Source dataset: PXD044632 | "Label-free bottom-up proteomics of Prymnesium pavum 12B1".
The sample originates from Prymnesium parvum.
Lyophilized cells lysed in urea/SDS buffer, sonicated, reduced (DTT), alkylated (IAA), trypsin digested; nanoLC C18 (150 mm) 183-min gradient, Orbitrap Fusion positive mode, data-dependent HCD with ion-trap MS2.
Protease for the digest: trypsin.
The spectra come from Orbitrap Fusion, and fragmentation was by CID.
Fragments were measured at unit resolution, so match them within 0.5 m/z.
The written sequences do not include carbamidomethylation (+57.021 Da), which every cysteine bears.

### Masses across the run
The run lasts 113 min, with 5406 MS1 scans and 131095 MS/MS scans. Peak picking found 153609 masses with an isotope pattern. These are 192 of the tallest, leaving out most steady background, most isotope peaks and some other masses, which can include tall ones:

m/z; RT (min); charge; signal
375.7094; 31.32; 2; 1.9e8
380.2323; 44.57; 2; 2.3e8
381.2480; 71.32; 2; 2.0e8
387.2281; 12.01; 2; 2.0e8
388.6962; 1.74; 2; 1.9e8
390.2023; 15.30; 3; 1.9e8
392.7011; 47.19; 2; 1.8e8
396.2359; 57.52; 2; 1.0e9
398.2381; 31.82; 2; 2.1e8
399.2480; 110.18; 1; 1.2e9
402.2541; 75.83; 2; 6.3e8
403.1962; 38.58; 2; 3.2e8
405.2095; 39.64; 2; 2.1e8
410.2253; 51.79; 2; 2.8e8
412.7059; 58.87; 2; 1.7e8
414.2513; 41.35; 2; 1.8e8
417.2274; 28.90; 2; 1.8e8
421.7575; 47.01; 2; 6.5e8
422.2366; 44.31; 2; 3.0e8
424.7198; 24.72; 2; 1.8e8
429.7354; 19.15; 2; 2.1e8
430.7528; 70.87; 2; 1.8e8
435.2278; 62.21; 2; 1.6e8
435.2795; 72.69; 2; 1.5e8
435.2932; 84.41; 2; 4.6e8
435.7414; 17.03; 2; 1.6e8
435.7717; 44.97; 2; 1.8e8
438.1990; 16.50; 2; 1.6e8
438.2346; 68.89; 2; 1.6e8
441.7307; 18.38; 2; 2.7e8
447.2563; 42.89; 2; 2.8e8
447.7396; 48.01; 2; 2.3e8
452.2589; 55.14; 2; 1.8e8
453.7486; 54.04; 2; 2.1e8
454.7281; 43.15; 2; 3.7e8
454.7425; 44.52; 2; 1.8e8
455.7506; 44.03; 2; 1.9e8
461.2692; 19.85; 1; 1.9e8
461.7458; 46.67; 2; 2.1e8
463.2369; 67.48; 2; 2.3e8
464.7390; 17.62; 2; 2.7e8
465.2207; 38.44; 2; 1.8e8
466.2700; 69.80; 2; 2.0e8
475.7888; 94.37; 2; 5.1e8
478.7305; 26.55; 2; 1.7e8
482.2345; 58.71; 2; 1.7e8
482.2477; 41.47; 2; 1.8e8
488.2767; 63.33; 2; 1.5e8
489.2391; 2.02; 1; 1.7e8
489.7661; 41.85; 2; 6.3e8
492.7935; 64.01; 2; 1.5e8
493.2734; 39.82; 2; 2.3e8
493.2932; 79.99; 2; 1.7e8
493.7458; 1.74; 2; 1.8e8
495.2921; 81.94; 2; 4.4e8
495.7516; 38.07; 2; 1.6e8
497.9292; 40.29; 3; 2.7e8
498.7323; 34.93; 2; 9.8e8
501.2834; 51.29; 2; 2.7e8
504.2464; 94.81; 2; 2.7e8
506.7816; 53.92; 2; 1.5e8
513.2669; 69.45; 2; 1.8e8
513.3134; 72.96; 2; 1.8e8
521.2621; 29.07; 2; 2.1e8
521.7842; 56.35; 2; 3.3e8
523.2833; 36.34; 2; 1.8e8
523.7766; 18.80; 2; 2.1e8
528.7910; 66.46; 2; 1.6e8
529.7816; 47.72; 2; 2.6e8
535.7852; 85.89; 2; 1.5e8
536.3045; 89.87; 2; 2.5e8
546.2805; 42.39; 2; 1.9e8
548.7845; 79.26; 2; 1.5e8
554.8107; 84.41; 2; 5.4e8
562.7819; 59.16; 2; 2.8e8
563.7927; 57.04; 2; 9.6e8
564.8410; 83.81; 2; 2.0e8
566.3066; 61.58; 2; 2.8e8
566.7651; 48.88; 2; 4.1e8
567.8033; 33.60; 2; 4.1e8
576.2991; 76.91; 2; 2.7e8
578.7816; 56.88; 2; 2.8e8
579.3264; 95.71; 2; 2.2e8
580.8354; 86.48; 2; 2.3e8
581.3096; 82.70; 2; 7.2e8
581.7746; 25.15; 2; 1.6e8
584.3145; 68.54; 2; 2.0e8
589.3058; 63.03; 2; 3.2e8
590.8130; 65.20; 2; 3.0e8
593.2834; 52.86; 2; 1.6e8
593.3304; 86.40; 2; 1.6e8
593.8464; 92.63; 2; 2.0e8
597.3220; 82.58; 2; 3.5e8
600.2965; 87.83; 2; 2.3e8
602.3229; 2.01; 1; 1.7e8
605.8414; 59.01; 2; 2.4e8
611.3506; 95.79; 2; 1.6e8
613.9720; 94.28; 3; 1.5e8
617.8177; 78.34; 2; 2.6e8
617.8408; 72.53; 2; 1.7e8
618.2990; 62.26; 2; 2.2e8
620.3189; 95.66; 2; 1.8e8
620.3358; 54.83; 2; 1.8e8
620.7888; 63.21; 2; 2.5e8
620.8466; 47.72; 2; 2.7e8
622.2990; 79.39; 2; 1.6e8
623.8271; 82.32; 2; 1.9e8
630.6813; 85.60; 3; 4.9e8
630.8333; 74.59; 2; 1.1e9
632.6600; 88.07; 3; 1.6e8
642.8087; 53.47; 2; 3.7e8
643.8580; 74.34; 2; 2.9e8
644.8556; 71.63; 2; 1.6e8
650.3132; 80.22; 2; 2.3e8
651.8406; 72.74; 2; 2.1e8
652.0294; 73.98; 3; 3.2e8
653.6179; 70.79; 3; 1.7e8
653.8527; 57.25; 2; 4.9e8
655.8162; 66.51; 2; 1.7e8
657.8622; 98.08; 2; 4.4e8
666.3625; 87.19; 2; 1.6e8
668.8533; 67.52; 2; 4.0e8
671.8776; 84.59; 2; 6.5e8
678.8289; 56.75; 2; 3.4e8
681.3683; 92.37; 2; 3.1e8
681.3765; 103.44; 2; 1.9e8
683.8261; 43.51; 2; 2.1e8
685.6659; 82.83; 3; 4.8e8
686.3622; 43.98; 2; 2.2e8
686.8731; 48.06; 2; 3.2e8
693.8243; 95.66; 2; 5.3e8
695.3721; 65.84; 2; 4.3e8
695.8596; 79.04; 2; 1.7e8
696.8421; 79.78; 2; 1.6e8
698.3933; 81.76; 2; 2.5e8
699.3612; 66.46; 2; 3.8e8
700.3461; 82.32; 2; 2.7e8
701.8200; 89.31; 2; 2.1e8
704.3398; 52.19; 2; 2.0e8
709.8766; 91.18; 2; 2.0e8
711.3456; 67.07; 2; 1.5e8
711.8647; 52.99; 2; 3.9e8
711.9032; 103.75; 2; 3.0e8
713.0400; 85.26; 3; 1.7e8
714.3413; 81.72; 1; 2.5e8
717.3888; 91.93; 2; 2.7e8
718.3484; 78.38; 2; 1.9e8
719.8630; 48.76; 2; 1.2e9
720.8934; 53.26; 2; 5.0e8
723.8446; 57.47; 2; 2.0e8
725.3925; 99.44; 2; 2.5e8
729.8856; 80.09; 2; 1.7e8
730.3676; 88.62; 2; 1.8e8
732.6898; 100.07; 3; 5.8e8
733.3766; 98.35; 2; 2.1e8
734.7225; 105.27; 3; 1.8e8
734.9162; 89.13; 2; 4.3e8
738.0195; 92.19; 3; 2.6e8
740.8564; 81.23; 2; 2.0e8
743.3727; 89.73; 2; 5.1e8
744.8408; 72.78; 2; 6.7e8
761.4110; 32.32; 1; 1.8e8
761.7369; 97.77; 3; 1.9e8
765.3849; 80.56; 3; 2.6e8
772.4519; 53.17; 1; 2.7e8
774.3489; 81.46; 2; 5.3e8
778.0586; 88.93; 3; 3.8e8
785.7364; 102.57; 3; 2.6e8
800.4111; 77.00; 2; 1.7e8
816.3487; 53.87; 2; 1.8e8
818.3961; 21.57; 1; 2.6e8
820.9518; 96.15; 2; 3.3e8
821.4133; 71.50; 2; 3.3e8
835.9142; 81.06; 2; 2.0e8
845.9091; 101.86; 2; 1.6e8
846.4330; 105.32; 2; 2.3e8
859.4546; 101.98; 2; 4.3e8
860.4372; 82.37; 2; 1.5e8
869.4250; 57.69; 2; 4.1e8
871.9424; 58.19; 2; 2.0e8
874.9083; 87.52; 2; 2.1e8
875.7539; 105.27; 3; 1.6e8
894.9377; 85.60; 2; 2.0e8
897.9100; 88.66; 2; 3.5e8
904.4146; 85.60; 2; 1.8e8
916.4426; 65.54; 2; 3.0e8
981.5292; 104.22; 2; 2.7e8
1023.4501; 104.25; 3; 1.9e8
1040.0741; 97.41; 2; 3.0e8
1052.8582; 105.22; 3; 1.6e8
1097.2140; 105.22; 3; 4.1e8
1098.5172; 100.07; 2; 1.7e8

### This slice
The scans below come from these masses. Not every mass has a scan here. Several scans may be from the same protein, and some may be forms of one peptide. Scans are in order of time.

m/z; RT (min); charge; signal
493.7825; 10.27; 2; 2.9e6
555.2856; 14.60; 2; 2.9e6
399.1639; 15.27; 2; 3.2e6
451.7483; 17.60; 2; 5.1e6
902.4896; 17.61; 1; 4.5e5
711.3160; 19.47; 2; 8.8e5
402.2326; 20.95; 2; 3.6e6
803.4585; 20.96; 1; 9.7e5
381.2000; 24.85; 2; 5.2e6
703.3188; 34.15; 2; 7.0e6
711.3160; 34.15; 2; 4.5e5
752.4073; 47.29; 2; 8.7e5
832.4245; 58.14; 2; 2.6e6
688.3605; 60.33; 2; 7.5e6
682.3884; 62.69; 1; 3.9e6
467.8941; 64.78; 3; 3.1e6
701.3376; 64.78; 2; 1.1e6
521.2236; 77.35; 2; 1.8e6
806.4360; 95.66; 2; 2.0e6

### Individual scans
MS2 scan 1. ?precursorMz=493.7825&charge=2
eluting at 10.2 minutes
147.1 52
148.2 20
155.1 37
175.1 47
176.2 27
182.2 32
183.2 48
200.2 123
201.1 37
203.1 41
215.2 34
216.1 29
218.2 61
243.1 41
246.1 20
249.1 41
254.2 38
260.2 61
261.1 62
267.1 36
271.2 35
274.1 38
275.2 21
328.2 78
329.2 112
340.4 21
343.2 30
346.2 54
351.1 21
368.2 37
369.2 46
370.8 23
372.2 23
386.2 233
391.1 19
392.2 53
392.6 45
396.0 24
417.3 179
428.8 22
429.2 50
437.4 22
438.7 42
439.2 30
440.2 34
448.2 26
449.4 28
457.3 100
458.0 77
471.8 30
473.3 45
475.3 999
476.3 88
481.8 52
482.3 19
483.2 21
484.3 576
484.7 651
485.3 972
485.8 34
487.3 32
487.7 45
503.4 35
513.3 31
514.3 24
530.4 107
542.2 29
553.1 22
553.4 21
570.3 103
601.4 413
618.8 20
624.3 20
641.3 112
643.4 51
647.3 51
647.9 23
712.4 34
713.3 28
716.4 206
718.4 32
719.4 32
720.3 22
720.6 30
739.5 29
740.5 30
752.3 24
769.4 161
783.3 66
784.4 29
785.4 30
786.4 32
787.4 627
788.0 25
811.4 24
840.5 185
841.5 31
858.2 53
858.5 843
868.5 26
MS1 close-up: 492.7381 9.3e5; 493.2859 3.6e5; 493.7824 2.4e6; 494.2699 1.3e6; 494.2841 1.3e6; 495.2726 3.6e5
Possible peptides: {"KAADAIAQAK": "confident"}
Protein: Calmodulin (AB1Y20_001329, A0AB34KD48)
Annotation: y(1) = 147.1 | y(2) = 218.2 | y(3) = 346.2 | y(4) = 417.3 | y(5) = 530.4 | y(6) = 601.4 | y(7) = 716.4 | y(8) = 787.4 | y(9) = 858.5 | b(2) = 200.2 | b(3) = 271.2 | b(4) = 386.2 | b(5) = 457.3 | b(6) = 570.3 | b(7) = 641.3 | b(8) = 769.4 | b(9) = 840.5 | y(3)-H2O = 328.2 | y(3)-NH3 = 329.2 | y(5)-NH3 = 513.3 | b(2)-H2O = 182.2 | b(2)-NH3 = 183.2 | b(3)-NH3 = 254.2 | b(4)-H2O = 368.2 | b(4)-NH3 = 369.2 | b(5)-H2O = 439.2 | b(5)-NH3 = 440.2 | precursor-H2O^2 = 485.3

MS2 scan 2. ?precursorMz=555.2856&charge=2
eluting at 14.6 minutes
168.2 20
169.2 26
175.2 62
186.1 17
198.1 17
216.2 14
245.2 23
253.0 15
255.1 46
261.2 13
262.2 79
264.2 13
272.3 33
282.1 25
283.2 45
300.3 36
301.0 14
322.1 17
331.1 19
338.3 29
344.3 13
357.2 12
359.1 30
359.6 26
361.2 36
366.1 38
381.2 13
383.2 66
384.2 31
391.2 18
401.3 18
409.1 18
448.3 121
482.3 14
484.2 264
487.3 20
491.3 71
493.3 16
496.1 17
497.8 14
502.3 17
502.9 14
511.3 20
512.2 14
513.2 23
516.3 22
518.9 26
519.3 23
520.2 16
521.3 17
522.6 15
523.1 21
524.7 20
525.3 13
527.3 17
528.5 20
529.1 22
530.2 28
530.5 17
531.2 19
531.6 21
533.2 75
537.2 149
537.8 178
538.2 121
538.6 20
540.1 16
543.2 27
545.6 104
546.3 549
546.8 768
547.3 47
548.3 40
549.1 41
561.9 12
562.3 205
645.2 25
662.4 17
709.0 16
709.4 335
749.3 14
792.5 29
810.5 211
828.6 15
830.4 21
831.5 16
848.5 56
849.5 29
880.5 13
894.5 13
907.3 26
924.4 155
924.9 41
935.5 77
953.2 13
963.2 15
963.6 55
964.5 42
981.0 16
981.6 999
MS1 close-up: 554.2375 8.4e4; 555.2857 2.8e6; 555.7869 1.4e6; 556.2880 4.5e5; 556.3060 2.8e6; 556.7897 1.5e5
Possible peptides: {"KGNTFNSVSR": "confident"}
Protein: Calmodulin (AB1Y20_001329, A0AB34KD48)
Annotation: y(1) = 175.2 | y(2) = 262.2 | y(3) = 361.2 | y(4) = 448.3 | y(5) = 562.3 | y(6) = 709.4 | y(7) = 810.5 | y(8) = 924.4 | y(9) = 981.6 | y(9)^2 = 491.3 | b(3) = 300.3 | b(5) = 548.3 | b(8) = 848.5 | b(9) = 935.5 | y(2)-NH3 = 245.2 | y(7)-H2O = 792.5 | y(9)-H2O = 963.6 | b(2)-NH3 = 169.2 | b(3)-H2O = 282.1 | b(3)-NH3 = 283.2 | b(4)-H2O = 383.2 | b(8)-H2O = 830.4 | a(3) = 272.3 | precursor-H2O^2 = 546.3 | b(8) isotope = 849.5

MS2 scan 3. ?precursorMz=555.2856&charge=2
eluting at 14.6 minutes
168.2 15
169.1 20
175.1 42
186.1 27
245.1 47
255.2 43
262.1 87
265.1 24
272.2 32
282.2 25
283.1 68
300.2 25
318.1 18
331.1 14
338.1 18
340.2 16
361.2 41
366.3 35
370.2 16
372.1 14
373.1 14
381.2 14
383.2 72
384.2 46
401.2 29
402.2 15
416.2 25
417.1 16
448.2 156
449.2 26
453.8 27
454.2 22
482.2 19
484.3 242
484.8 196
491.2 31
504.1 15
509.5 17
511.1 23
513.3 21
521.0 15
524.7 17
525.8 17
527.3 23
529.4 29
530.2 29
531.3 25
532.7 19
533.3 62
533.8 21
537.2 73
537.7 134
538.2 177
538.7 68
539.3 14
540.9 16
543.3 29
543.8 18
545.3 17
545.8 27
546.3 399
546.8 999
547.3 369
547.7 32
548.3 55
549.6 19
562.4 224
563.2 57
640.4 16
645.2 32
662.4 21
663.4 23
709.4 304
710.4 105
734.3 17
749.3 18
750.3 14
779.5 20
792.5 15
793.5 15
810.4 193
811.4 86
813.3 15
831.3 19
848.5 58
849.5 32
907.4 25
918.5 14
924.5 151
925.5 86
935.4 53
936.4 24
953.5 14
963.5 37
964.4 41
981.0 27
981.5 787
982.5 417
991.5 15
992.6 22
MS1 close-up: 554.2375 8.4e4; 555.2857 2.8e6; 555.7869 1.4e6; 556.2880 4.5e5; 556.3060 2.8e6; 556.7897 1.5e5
Same precursor as scan 2 and at about the same time. Recurring here: scan 2's y(3), y(4), y(5), y(6), y(7), y(8), y(9) and y(9)^2.
Possible peptides: {"KGNTFNSVSR": "confident"}
Protein: Calmodulin (AB1Y20_001329, A0AB34KD48)
Annotation: y(1) = 175.1 | y(2) = 262.1 | y(3) = 361.2 | y(4) = 448.2 | y(5) = 562.4 | y(6) = 709.4 | y(7) = 810.4 | y(8) = 924.5 | y(9) = 981.5 | y(9)^2 = 491.2 | b(3) = 300.2 | b(4) = 401.2 | b(6) = 662.4 | b(8) = 848.5 | b(9) = 935.4 | y(2)-NH3 = 245.1 | y(9)-H2O = 963.5 | b(2)-NH3 = 169.1 | b(3)-H2O = 282.2 | b(3)-NH3 = 283.1 | b(4)-H2O = 383.2 | a(3) = 272.2 | precursor-H2O^2 = 546.3 | y(4) isotope = 449.2 | y(5) isotope = 563.2 | y(6) isotope = 710.4 | y(7) isotope = 811.4 | b(8) isotope = 849.5 | y(8) isotope = 925.5 | b(9) isotope = 936.4 | y(9) isotope = 982.5

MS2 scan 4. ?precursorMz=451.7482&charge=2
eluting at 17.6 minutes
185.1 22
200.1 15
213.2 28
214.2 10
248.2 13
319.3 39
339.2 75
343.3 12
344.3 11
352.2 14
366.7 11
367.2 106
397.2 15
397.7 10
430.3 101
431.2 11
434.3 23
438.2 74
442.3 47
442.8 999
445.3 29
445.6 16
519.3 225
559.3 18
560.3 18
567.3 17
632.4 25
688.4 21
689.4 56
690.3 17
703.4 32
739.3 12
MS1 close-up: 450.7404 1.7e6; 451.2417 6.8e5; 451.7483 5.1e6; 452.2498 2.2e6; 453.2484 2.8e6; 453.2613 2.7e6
Possible peptides: {"QAALAEATK": "confident"}
Protein: Calmodulin (AB1Y20_001329, A0AB34KD48)
Annotation: y(2) = 248.2 | y(3) = 319.3 | y(5) = 519.3 | y(6) = 632.4 | y(7) = 703.4 | y(4)-H2O = 430.3 | b(4)-NH3 = 367.2 | b(5)-NH3 = 438.2 | precursor-H2O^2 = 442.8

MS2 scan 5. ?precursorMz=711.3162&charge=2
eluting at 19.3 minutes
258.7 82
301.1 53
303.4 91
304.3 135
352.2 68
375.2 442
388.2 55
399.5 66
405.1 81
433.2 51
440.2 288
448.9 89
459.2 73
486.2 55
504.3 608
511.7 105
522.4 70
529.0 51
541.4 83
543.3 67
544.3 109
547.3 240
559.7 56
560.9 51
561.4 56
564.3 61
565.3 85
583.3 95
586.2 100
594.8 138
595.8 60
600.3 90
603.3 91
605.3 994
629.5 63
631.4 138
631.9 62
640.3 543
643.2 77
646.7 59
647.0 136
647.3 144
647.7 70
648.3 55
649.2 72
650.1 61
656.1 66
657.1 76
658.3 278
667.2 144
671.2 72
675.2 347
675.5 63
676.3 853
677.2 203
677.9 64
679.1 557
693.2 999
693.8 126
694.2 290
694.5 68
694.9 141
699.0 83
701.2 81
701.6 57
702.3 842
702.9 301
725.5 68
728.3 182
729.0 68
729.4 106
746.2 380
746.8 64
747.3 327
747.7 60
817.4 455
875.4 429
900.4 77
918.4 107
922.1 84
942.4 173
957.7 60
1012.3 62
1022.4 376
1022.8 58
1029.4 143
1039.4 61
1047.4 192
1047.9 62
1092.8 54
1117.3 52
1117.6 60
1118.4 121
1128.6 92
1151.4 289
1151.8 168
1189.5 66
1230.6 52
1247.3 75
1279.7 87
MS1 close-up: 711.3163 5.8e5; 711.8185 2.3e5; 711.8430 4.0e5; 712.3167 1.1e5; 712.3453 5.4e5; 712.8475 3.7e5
Possible peptides: {"AAQEM(+15.99)QAATEAER": "confident"}
Protein: Calmodulin (AB1Y20_001329, A0AB34KD48)
Annotation: y(2) = 304.3 | y(3) = 375.2 | y(4) = 504.3 | y(5) = 605.3 | y(6) = 676.3 | y(7) = 747.3 | y(8) = 875.4 | y(9) = 1022.4 | y(9)^2 = 511.7 | y(10) = 1151.4 | y(11) = 1279.7 | y(11)^2 = 640.3 | b(5) = 547.3 | b(6) = 675.2 | b(7) = 746.2 | b(8) = 817.4 | b(9) = 918.4 | b(10) = 1047.4 | b(11) = 1118.4 | y(4)-H2O = 486.2 | b(7)-H2O = 728.3 | b(9)-H2O = 900.4 | b(10)-H2O = 1029.4 | b(6)-NH3 or y(6)-H2O = 658.3 | precursor-H2O^2 = 702.3 | y(6) isotope = 677.2

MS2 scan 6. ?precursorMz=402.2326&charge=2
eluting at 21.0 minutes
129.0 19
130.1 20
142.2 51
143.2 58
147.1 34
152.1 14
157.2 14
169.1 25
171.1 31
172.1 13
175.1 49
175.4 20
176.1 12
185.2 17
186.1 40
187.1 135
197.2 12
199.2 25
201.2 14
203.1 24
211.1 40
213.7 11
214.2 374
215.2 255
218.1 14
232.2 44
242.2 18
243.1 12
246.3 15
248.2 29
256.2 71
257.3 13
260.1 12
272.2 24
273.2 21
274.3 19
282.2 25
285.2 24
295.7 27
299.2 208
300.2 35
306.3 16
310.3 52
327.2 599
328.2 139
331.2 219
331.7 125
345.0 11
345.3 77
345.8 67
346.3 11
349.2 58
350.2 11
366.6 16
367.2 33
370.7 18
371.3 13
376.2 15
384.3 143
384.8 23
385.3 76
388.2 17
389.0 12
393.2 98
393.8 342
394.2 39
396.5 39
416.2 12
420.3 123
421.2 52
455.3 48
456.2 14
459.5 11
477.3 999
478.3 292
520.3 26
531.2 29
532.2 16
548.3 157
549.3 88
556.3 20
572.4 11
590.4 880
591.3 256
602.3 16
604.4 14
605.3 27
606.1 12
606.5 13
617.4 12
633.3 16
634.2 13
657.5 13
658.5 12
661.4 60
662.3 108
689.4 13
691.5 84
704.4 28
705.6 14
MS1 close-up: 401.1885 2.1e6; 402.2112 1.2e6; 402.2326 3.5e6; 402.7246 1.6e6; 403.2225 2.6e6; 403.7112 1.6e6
Possible peptides: {"GGVLGATTK": "confident"}
Protein: Calmodulin (AB1Y20_001329, A0AB34KD48)
Annotation: y(1) = 147.1 | y(2) = 248.2 | y(3) = 349.2 | y(4) = 420.3 | y(5) = 477.3 | y(6) = 590.4 | b(3) = 214.2 | b(4) = 327.2 | b(5) = 384.3 | b(6) = 455.3 | b(7) = 556.3 | y(1)-NH3 = 130.1 | y(3)-H2O = 331.2 | a(3) = 186.1 | precursor-H2O^2 = 393.2 | y(3) isotope = 350.2 | b(6) isotope = 456.2 | y(5) isotope = 478.3 | y(6) isotope = 591.3

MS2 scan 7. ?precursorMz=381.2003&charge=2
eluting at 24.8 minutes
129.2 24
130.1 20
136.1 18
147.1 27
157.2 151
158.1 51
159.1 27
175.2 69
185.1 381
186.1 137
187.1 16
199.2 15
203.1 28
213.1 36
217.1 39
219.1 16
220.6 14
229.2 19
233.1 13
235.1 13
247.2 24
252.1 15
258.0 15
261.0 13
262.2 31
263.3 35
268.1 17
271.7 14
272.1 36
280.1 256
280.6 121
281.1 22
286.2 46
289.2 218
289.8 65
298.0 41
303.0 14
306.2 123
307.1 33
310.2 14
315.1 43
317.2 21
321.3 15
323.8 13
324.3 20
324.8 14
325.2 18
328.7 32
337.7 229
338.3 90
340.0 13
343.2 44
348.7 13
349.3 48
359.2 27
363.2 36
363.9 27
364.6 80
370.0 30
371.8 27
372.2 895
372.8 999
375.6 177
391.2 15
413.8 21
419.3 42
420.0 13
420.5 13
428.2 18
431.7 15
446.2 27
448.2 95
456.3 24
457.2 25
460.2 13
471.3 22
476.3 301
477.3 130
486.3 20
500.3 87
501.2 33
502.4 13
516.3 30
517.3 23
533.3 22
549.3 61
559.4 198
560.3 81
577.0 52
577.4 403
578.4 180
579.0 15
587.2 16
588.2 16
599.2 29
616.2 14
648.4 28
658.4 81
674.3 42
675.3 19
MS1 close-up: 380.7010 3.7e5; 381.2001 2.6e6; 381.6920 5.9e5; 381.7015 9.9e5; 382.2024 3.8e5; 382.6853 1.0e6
Possible peptides: {"SPTGIMR": "confident"}
Protein: Calmodulin (AB1Y20_001329, A0AB34KD48)
Annotation: y(1) = 175.2 | y(2) = 306.2 | y(3) = 419.3 | y(4) = 476.3 | y(5) = 577.4 | y(6)^2 = 337.7 | b(2) = 185.1 | b(3) = 286.2 | b(4) = 343.2 | b(5) = 456.3 | y(5)-H2O^2 = 280.1 | a(2) or y(1)-H2O = 157.2 | y(2)-NH3 or y(5)^2 = 289.2 | y(5)-H2O or a(6) = 559.4 | precursor-H2O^2 = 372.2 | y(4) isotope = 477.3 | y(5) isotope = 578.4

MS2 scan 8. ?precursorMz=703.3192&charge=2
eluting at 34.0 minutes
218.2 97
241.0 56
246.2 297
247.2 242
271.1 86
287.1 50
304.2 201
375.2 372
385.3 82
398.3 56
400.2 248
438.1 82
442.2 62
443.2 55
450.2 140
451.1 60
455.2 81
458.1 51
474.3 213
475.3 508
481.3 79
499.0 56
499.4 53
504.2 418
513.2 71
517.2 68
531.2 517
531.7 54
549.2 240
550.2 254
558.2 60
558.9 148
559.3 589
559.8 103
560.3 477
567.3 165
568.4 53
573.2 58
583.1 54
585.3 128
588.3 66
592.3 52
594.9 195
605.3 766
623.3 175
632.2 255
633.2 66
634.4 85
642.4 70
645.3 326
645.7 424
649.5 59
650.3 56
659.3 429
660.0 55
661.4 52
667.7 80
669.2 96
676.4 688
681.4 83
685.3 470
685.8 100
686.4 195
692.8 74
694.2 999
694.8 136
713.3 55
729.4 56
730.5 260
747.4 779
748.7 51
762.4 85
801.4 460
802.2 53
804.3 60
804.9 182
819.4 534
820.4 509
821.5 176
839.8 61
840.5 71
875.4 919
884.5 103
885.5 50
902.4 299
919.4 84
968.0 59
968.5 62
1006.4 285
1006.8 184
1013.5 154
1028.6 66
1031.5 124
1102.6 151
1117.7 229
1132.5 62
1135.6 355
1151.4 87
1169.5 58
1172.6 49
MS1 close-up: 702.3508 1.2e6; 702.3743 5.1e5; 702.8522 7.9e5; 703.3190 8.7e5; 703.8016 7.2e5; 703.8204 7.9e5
Against scan 5, this peptide measures about 15.99 Da lighter. Recurring here: that scan's y(2), y(3), y(4), y(5), y(6), y(7) and y(8). Shifted by that mass: that scan's b(5) to 531.2, b(6) to 659.3, b(8) to 801.4, b(9) to 902.4, b(10) to 1031.5.
Possible peptides: {"AAQEMQAATEAER": "confident"}
Protein: Calmodulin (AB1Y20_001329, A0AB34KD48)
Annotation: y(2) = 304.2 | y(3) = 375.2 | y(4) = 504.2 | y(5) = 605.3 | y(6) = 676.4 | y(7) = 747.4 | y(8) = 875.4 | y(9) = 1006.4 | y(10) = 1135.6 | y(11)^2 = 632.2 | b(3) = 271.1 | b(4) = 400.2 | b(5) = 531.2 | b(6) = 659.3 | b(8) = 801.4 | b(9) = 902.4 | b(10) = 1031.5 | b(11) = 1102.6 | y(2)-NH3 = 287.1 | y(5)-NH3 = 588.3 | y(7)-H2O = 729.4 | b(5)-H2O = 513.2 | b(7)-NH3 = 713.3 | b(9)-H2O = 884.5 | b(10)-H2O = 1013.5 | precursor-H2O^2 = 694.2

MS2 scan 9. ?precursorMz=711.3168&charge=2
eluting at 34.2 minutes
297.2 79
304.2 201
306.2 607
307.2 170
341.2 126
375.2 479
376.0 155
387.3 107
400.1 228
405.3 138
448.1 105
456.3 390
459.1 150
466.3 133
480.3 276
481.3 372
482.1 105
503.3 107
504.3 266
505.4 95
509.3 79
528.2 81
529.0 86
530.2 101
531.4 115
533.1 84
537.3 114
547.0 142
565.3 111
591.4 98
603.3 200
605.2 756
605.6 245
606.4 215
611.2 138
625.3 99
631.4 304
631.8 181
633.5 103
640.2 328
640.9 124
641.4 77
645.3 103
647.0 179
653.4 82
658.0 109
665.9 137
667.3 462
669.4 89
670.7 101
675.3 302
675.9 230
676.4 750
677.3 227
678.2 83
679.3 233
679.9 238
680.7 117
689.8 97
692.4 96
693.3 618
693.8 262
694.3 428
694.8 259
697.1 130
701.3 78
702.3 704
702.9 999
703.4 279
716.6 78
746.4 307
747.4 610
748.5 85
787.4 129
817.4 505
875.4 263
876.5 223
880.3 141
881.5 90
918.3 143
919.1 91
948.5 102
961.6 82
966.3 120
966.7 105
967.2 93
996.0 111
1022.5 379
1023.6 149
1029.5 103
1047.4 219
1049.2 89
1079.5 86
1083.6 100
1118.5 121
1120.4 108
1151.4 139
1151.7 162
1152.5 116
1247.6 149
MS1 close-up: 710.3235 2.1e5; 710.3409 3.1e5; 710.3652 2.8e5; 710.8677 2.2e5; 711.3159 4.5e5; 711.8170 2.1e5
Same precursor as scan 5, but 15 min later. The peaks in common include that scan's y(3), y(4), y(5), y(6), y(7), y(8), y(9) and y(11)^2.
Possible peptides: {"AAQEM(+15.99)QAATEAER": "confident"}
Protein: Calmodulin (AB1Y20_001329, A0AB34KD48)
Annotation: y(2) = 304.2 | y(3) = 375.2 | y(4) = 504.3 | y(5) = 605.2 | y(6) = 676.4 | y(7) = 747.4 | y(8) = 875.4 | y(9) = 1022.5 | y(11)^2 = 640.2 | y(12)^2 = 675.9 | b(4) = 400.1 | b(6) = 675.3 | b(7) = 746.4 | b(8) = 817.4 | b(10) = 1047.4 | b(11) = 1118.5 | b(12) = 1247.6 | b(5)-NH3 = 530.2 | b(10)-H2O = 1029.5 | precursor-H2O^2 = 702.3 | y(4) isotope = 505.4 | y(6) isotope = 677.3 | y(7) isotope = 748.5 | y(9) isotope = 1023.6

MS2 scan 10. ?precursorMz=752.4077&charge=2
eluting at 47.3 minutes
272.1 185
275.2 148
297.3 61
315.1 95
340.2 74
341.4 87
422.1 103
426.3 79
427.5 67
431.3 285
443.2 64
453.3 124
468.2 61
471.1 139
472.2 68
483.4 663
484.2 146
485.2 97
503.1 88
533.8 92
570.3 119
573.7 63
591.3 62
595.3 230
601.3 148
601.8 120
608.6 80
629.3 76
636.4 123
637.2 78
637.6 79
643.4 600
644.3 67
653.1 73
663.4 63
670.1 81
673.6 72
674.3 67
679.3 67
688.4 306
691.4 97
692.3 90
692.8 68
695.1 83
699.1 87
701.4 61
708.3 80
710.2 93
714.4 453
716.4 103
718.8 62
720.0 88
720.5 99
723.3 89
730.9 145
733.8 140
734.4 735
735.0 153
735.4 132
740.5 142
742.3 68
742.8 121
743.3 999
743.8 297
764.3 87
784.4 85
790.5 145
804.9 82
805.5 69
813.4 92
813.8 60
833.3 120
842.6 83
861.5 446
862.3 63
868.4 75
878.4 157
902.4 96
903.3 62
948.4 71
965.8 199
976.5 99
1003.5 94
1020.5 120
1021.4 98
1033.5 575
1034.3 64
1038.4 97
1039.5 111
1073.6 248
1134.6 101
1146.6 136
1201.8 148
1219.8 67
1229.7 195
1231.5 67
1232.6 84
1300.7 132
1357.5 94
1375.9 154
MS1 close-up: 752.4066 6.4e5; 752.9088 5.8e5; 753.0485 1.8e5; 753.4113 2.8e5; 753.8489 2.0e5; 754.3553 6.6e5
Possible peptides: {"KGATIGYVAPDGVAGK": "confident"}
Protein: Calmodulin (AB1Y20_001329, A0AB34KD48)
Annotation: y(3) = 275.2 | y(5) = 431.3 | y(7) = 643.4 | y(8) = 714.4 | y(9) = 813.4 | y(10) = 976.5 | y(11) = 1033.5 | y(12) = 1146.6 | y(15)^2 = 688.4 | b(7) = 691.4 | b(8) = 790.5 | b(9) = 861.5 | b(11) = 1073.6 | b(13) = 1229.7 | b(14) = 1300.7 | b(4)-H2O = 340.2 | b(5)-H2O = 453.3 | b(7)-NH3 = 674.3 | a(7) = 663.4 | precursor-H2O^2 = 743.3 | y(7) isotope = 644.3 | b(9) isotope = 862.3

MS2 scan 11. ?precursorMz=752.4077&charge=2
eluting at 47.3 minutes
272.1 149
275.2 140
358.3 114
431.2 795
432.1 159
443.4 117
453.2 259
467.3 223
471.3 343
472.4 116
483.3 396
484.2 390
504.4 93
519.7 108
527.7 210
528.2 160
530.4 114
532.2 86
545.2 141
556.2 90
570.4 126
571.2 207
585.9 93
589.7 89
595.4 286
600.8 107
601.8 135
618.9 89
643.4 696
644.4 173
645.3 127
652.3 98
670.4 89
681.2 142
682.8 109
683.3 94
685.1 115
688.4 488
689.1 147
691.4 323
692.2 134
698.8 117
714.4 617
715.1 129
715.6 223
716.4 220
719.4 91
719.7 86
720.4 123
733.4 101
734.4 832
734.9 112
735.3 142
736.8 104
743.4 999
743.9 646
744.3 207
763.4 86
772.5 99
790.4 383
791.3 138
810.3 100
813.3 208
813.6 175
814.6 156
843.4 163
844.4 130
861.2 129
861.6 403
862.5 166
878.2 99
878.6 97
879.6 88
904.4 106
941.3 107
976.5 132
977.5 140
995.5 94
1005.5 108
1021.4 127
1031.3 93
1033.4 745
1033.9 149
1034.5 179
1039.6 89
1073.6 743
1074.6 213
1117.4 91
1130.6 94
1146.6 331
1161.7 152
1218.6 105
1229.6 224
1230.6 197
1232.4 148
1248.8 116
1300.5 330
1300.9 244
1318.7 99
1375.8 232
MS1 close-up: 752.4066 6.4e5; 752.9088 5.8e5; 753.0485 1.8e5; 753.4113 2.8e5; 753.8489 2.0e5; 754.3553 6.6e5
Same precursor as scan 10 and at about the same time. Shared peaks include that scan's y(3), y(5), y(7), y(8), y(10), y(11), y(12) and y(15)^2.
Possible peptides: {"KGATIGYVAPDGVAGK": "confident"}
Protein: Calmodulin (AB1Y20_001329, A0AB34KD48)
Annotation: y(3) = 275.2 | y(5) = 431.2 | y(7) = 643.4 | y(8) = 714.4 | y(10) = 976.5 | y(11) = 1033.4 | y(12) = 1146.6 | y(14) = 1318.7 | y(15) = 1375.8 | y(15)^2 = 688.4 | b(4) = 358.3 | b(5) = 471.3 | b(7) = 691.4 | b(8) = 790.4 | b(9) = 861.6 | b(11) = 1073.6 | b(12) = 1130.6 | b(13) = 1229.6 | b(5)-H2O = 453.2 | b(8)-H2O = 772.5 | a(5) = 443.4 | precursor-H2O^2 = 743.4 | y(5) isotope = 432.1 | b(5) isotope = 472.4 | y(7) isotope = 644.4 | b(7) isotope = 692.2 | b(8) isotope = 791.3 | b(9) isotope = 862.5 | b(11) isotope = 1074.6 | b(13) isotope = 1230.6

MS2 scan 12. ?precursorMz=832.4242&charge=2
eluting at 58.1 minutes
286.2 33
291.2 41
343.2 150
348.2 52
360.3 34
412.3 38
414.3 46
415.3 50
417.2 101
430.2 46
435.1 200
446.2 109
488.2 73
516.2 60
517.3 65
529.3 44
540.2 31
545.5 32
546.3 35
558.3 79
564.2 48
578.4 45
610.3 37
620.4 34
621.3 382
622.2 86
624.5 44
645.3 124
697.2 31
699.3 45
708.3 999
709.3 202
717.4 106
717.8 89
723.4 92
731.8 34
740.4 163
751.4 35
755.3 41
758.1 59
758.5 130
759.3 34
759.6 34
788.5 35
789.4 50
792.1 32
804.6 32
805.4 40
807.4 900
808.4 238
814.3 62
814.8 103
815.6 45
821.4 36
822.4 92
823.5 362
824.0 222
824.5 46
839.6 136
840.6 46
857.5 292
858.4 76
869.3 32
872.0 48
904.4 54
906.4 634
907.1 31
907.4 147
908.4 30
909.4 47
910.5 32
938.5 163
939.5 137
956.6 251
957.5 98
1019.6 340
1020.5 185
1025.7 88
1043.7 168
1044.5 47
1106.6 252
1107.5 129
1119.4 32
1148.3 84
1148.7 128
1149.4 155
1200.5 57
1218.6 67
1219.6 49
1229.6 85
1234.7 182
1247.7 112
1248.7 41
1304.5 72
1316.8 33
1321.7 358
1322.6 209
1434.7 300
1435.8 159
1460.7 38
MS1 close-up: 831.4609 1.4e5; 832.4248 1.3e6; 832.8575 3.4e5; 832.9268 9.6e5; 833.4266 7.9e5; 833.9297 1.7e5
Possible peptides: {"TQLSQSLVVSGESGSGK": "confident"}
Protein: Calmodulin (AB1Y20_001329, A0AB34KD48)
Annotation: y(3) = 291.2 | y(4) = 348.2 | y(5) = 435.1 | y(6) = 564.2 | y(7) = 621.3 | y(8) = 708.3 | y(9) = 807.4 | y(10) = 906.4 | y(11) = 1019.6 | y(12) = 1106.6 | y(13) = 1234.7 | y(14) = 1321.7 | y(15) = 1434.7 | y(15)^2 = 717.8 | b(3) = 343.2 | b(4) = 430.2 | b(5) = 558.3 | b(6) = 645.3 | b(7) = 758.5 | b(8) = 857.5 | b(9) = 956.6 | b(10) = 1043.7 | b(12) = 1229.6 | b(13) = 1316.8 | b(15) = 1460.7 | y(5)-H2O = 417.2 | y(6)-H2O = 546.3 | y(9)-H2O = 789.4 | b(4)-H2O = 412.3 | b(5)-H2O = 540.2 | b(7)-H2O = 740.4 | b(8)-H2O = 839.6 | b(10)-H2O = 1025.7 | precursor-H2O^2 = 823.5 | y(7) isotope = 622.2 | y(8) isotope = 709.3 | y(9) isotope = 808.4 | b(8) isotope = 858.4 | b(9) isotope = 957.5 | y(11) isotope = 1020.5 | b(10) isotope = 1044.5 | y(12) isotope = 1107.5 | y(14) isotope = 1322.6 | y(15) isotope = 1435.8

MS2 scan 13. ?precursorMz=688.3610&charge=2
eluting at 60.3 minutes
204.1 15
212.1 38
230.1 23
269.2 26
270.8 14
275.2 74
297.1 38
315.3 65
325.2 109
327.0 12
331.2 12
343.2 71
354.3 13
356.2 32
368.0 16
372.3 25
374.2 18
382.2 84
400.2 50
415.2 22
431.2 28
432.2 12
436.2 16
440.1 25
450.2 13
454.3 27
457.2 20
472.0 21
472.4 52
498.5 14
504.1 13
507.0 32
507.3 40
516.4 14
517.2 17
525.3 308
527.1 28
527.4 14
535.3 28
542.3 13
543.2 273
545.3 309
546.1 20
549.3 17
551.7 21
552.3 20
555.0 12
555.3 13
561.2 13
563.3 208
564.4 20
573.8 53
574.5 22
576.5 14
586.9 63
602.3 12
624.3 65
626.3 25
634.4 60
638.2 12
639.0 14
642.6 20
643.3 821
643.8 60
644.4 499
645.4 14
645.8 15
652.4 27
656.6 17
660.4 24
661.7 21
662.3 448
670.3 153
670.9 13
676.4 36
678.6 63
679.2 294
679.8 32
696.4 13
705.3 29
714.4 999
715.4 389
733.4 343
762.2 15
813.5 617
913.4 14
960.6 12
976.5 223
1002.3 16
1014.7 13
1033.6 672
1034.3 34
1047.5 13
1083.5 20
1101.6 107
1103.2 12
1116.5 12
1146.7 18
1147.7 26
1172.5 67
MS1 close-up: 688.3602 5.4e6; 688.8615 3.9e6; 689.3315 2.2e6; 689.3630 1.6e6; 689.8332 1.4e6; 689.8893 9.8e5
Relative to scan 10, this peptide measures about 128.09 Da lighter. The peaks in common include scan 10's y(3), y(5), y(7), y(8), y(9), y(10) and y(11). Shifted by that mass: that scan's b(7) to 563.3 (b(6) here), b(8) to 662.3 (b(7) here), b(9) to 733.4 (b(8) here), b(13) to 1101.6 (b(12) here), b(14) to 1172.5 (b(13) here).
Possible peptides: {"GATIGYVAPDGVAGK": "confident"}
Protein: Calmodulin (AB1Y20_001329, A0AB34KD48)
Annotation: y(3) = 275.2 | y(5) = 431.2 | y(7) = 643.3 | y(8) = 714.4 | y(9) = 813.5 | y(10) = 976.5 | y(11) = 1033.6 | y(12)^2 = 573.8 | b(3) = 230.1 | b(4) = 343.2 | b(5) = 400.2 | b(6) = 563.3 | b(7) = 662.3 | b(8) = 733.4 | b(12) = 1101.6 | b(13) = 1172.5 | y(4)-H2O = 356.2 | y(7)-NH3 = 626.3 | b(3)-H2O = 212.1 | b(4)-H2O = 325.2 | b(5)-H2O = 382.2 | b(6)-H2O = 545.3 | a(4) = 315.3 | a(5) = 372.3 | a(6) = 535.3 | a(7) = 634.4 | precursor-H2O^2 = 679.2 | b(6)-H2O isotope = 546.1 | b(6) isotope = 564.4 | y(8) isotope = 715.4

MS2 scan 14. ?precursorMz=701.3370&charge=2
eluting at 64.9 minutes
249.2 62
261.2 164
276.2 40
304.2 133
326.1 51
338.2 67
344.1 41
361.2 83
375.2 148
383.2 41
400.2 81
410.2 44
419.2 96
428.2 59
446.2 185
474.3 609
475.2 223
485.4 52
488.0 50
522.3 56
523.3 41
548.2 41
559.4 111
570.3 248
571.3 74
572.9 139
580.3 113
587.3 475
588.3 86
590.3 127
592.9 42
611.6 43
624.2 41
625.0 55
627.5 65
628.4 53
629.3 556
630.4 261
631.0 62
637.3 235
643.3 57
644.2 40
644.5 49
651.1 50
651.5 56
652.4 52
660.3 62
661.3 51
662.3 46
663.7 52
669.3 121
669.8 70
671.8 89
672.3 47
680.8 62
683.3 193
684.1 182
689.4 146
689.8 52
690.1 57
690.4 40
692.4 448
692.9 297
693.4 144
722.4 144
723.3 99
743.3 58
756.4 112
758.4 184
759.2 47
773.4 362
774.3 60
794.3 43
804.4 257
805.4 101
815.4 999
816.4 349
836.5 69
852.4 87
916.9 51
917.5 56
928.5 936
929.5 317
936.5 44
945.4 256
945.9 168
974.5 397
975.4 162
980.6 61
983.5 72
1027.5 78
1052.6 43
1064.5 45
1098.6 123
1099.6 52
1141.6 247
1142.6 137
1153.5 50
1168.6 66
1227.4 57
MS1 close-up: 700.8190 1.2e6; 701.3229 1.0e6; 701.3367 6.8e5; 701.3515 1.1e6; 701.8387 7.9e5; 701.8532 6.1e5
Possible peptides: {"GAEGLGLDVDHYR": "confident"}
Protein: Calmodulin (AB1Y20_001329, A0AB34KD48)
Annotation: y(2) = 338.2 | y(4) = 590.3 | y(5) = 689.4 | y(6) = 804.4 | y(7) = 917.5 | y(8) = 974.5 | y(10)^2 = 572.9 | y(11)^2 = 637.3 | b(5) = 428.2 | b(6) = 485.4 | b(11) = 1064.5 | y(5)-NH3 = 672.3 | b(5)-H2O = 410.2 | b(7)-H2O = 580.3 | a(5) = 400.2 | precursor-H2O^2 = 692.4 | y(6) isotope = 805.4 | y(8) isotope = 975.4

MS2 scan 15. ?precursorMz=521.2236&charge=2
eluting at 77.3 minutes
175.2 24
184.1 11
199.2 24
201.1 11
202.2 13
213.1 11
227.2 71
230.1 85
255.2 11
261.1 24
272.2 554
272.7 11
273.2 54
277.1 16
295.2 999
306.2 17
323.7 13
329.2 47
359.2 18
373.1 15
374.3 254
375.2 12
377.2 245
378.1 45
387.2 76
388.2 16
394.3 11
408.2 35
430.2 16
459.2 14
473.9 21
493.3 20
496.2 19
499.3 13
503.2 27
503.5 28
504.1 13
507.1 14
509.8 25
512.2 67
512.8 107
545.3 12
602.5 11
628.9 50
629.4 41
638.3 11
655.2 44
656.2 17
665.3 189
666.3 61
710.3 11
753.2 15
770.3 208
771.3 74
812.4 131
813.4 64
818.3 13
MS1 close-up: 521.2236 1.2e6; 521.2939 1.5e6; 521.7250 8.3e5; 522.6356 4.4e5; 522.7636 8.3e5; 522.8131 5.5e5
Possible peptides: {"NDFFMDPR": "confident"}
Protein: Calmodulin (AB1Y20_001329, A0AB34KD48)
Annotation: y(1) = 175.2 | y(2) = 272.2 | y(3) = 387.2 | y(5) = 665.3 | y(6) = 812.4 | b(2) = 230.1 | b(3) = 377.2 | b(5) = 655.2 | b(6) = 770.3 | precursor-H2O^2 = 512.2 | b(3) isotope = 378.1 | y(3) isotope = 388.2 | b(5) isotope = 656.2 | y(5) isotope = 666.3 | b(6) isotope = 771.3 | y(6) isotope = 813.4

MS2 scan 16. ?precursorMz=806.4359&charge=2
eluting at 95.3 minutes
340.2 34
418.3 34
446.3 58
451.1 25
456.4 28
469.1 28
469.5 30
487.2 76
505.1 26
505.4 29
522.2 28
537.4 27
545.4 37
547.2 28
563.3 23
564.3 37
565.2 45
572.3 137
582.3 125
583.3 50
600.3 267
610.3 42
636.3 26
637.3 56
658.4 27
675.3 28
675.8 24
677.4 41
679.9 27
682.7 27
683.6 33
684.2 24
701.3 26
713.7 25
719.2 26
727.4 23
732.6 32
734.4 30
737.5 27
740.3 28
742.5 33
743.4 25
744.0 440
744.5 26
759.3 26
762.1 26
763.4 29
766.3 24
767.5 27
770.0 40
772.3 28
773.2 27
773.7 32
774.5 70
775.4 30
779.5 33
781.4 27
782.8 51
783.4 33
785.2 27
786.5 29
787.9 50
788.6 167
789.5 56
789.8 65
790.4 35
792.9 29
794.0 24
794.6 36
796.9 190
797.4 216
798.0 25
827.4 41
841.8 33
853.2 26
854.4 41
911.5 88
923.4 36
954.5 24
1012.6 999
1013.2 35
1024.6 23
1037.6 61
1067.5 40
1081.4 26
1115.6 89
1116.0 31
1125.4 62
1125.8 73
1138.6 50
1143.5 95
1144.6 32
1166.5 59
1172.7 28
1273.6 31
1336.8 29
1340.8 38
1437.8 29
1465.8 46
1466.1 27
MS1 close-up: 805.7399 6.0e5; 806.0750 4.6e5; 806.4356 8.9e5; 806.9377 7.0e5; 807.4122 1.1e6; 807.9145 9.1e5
Possible peptides: {"SPSSQIPEGAIVWIK": "confident"}
Protein: Calmodulin (AB1Y20_001329, A0AB34KD48)
Annotation: y(3) = 446.3 | y(4) = 545.4 | y(5) = 658.4 | y(7) = 786.5 | y(9) = 1012.6 | y(12) = 1340.8 | b(5) = 487.2 | b(6) = 600.3 | b(10) = 954.5 | b(11) = 1067.5 | b(12) = 1166.5 | b(14) = 1465.8 | b(5)-H2O = 469.1 | b(6)-H2O = 582.3 | a(6) = 572.3 | a(12) = 1138.6 | precursor-H2O^2 = 797.4

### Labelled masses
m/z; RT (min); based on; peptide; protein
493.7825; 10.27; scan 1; KAADAIAQAK; Calmodulin (A0AB34KD48)
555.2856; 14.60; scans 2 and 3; KGNTFNSVSR; Calmodulin (A0AB34KD48)
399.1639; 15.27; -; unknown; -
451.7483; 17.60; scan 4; QAALAEATK; Calmodulin (A0AB34KD48)
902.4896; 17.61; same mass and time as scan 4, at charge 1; QAALAEATK; Calmodulin (A0AB34KD48)
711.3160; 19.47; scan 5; AAQEM(+15.99)QAATEAER; Calmodulin (A0AB34KD48)
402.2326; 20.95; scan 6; GGVLGATTK; Calmodulin (A0AB34KD48)
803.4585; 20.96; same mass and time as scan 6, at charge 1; GGVLGATTK; Calmodulin (A0AB34KD48)
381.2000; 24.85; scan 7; SPTGIMR; Calmodulin (A0AB34KD48)
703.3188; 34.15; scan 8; AAQEMQAATEAER; Calmodulin (A0AB34KD48)
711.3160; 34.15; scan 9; AAQEM(+15.99)QAATEAER; Calmodulin (A0AB34KD48)
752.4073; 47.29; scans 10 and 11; KGATIGYVAPDGVAGK; Calmodulin (A0AB34KD48)
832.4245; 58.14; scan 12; TQLSQSLVVSGESGSGK; Calmodulin (A0AB34KD48)
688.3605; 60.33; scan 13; GATIGYVAPDGVAGK; Calmodulin (A0AB34KD48)
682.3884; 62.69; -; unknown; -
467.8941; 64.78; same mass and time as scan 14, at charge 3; GAEGLGLDVDHYR; Calmodulin (A0AB34KD48)
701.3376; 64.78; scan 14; GAEGLGLDVDHYR; Calmodulin (A0AB34KD48)
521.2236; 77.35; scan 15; NDFFMDPR; Calmodulin (A0AB34KD48)
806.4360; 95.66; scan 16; SPSSQIPEGAIVWIK; Calmodulin (A0AB34KD48)

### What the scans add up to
- Scans 1, 2, 3, 4, 5, 6, 7, 8, 9, 10, 11, 12, 13, 14, 15 and 16: 12 peptides of Calmodulin (AB1Y20_001329, A0AB34KD48). These scans cover residues 2-16, 148-164, 228-236, 496-502, 533-540, 605-614, 846-855, 877-889, 913-921 and 941-969 of its 1949 residues.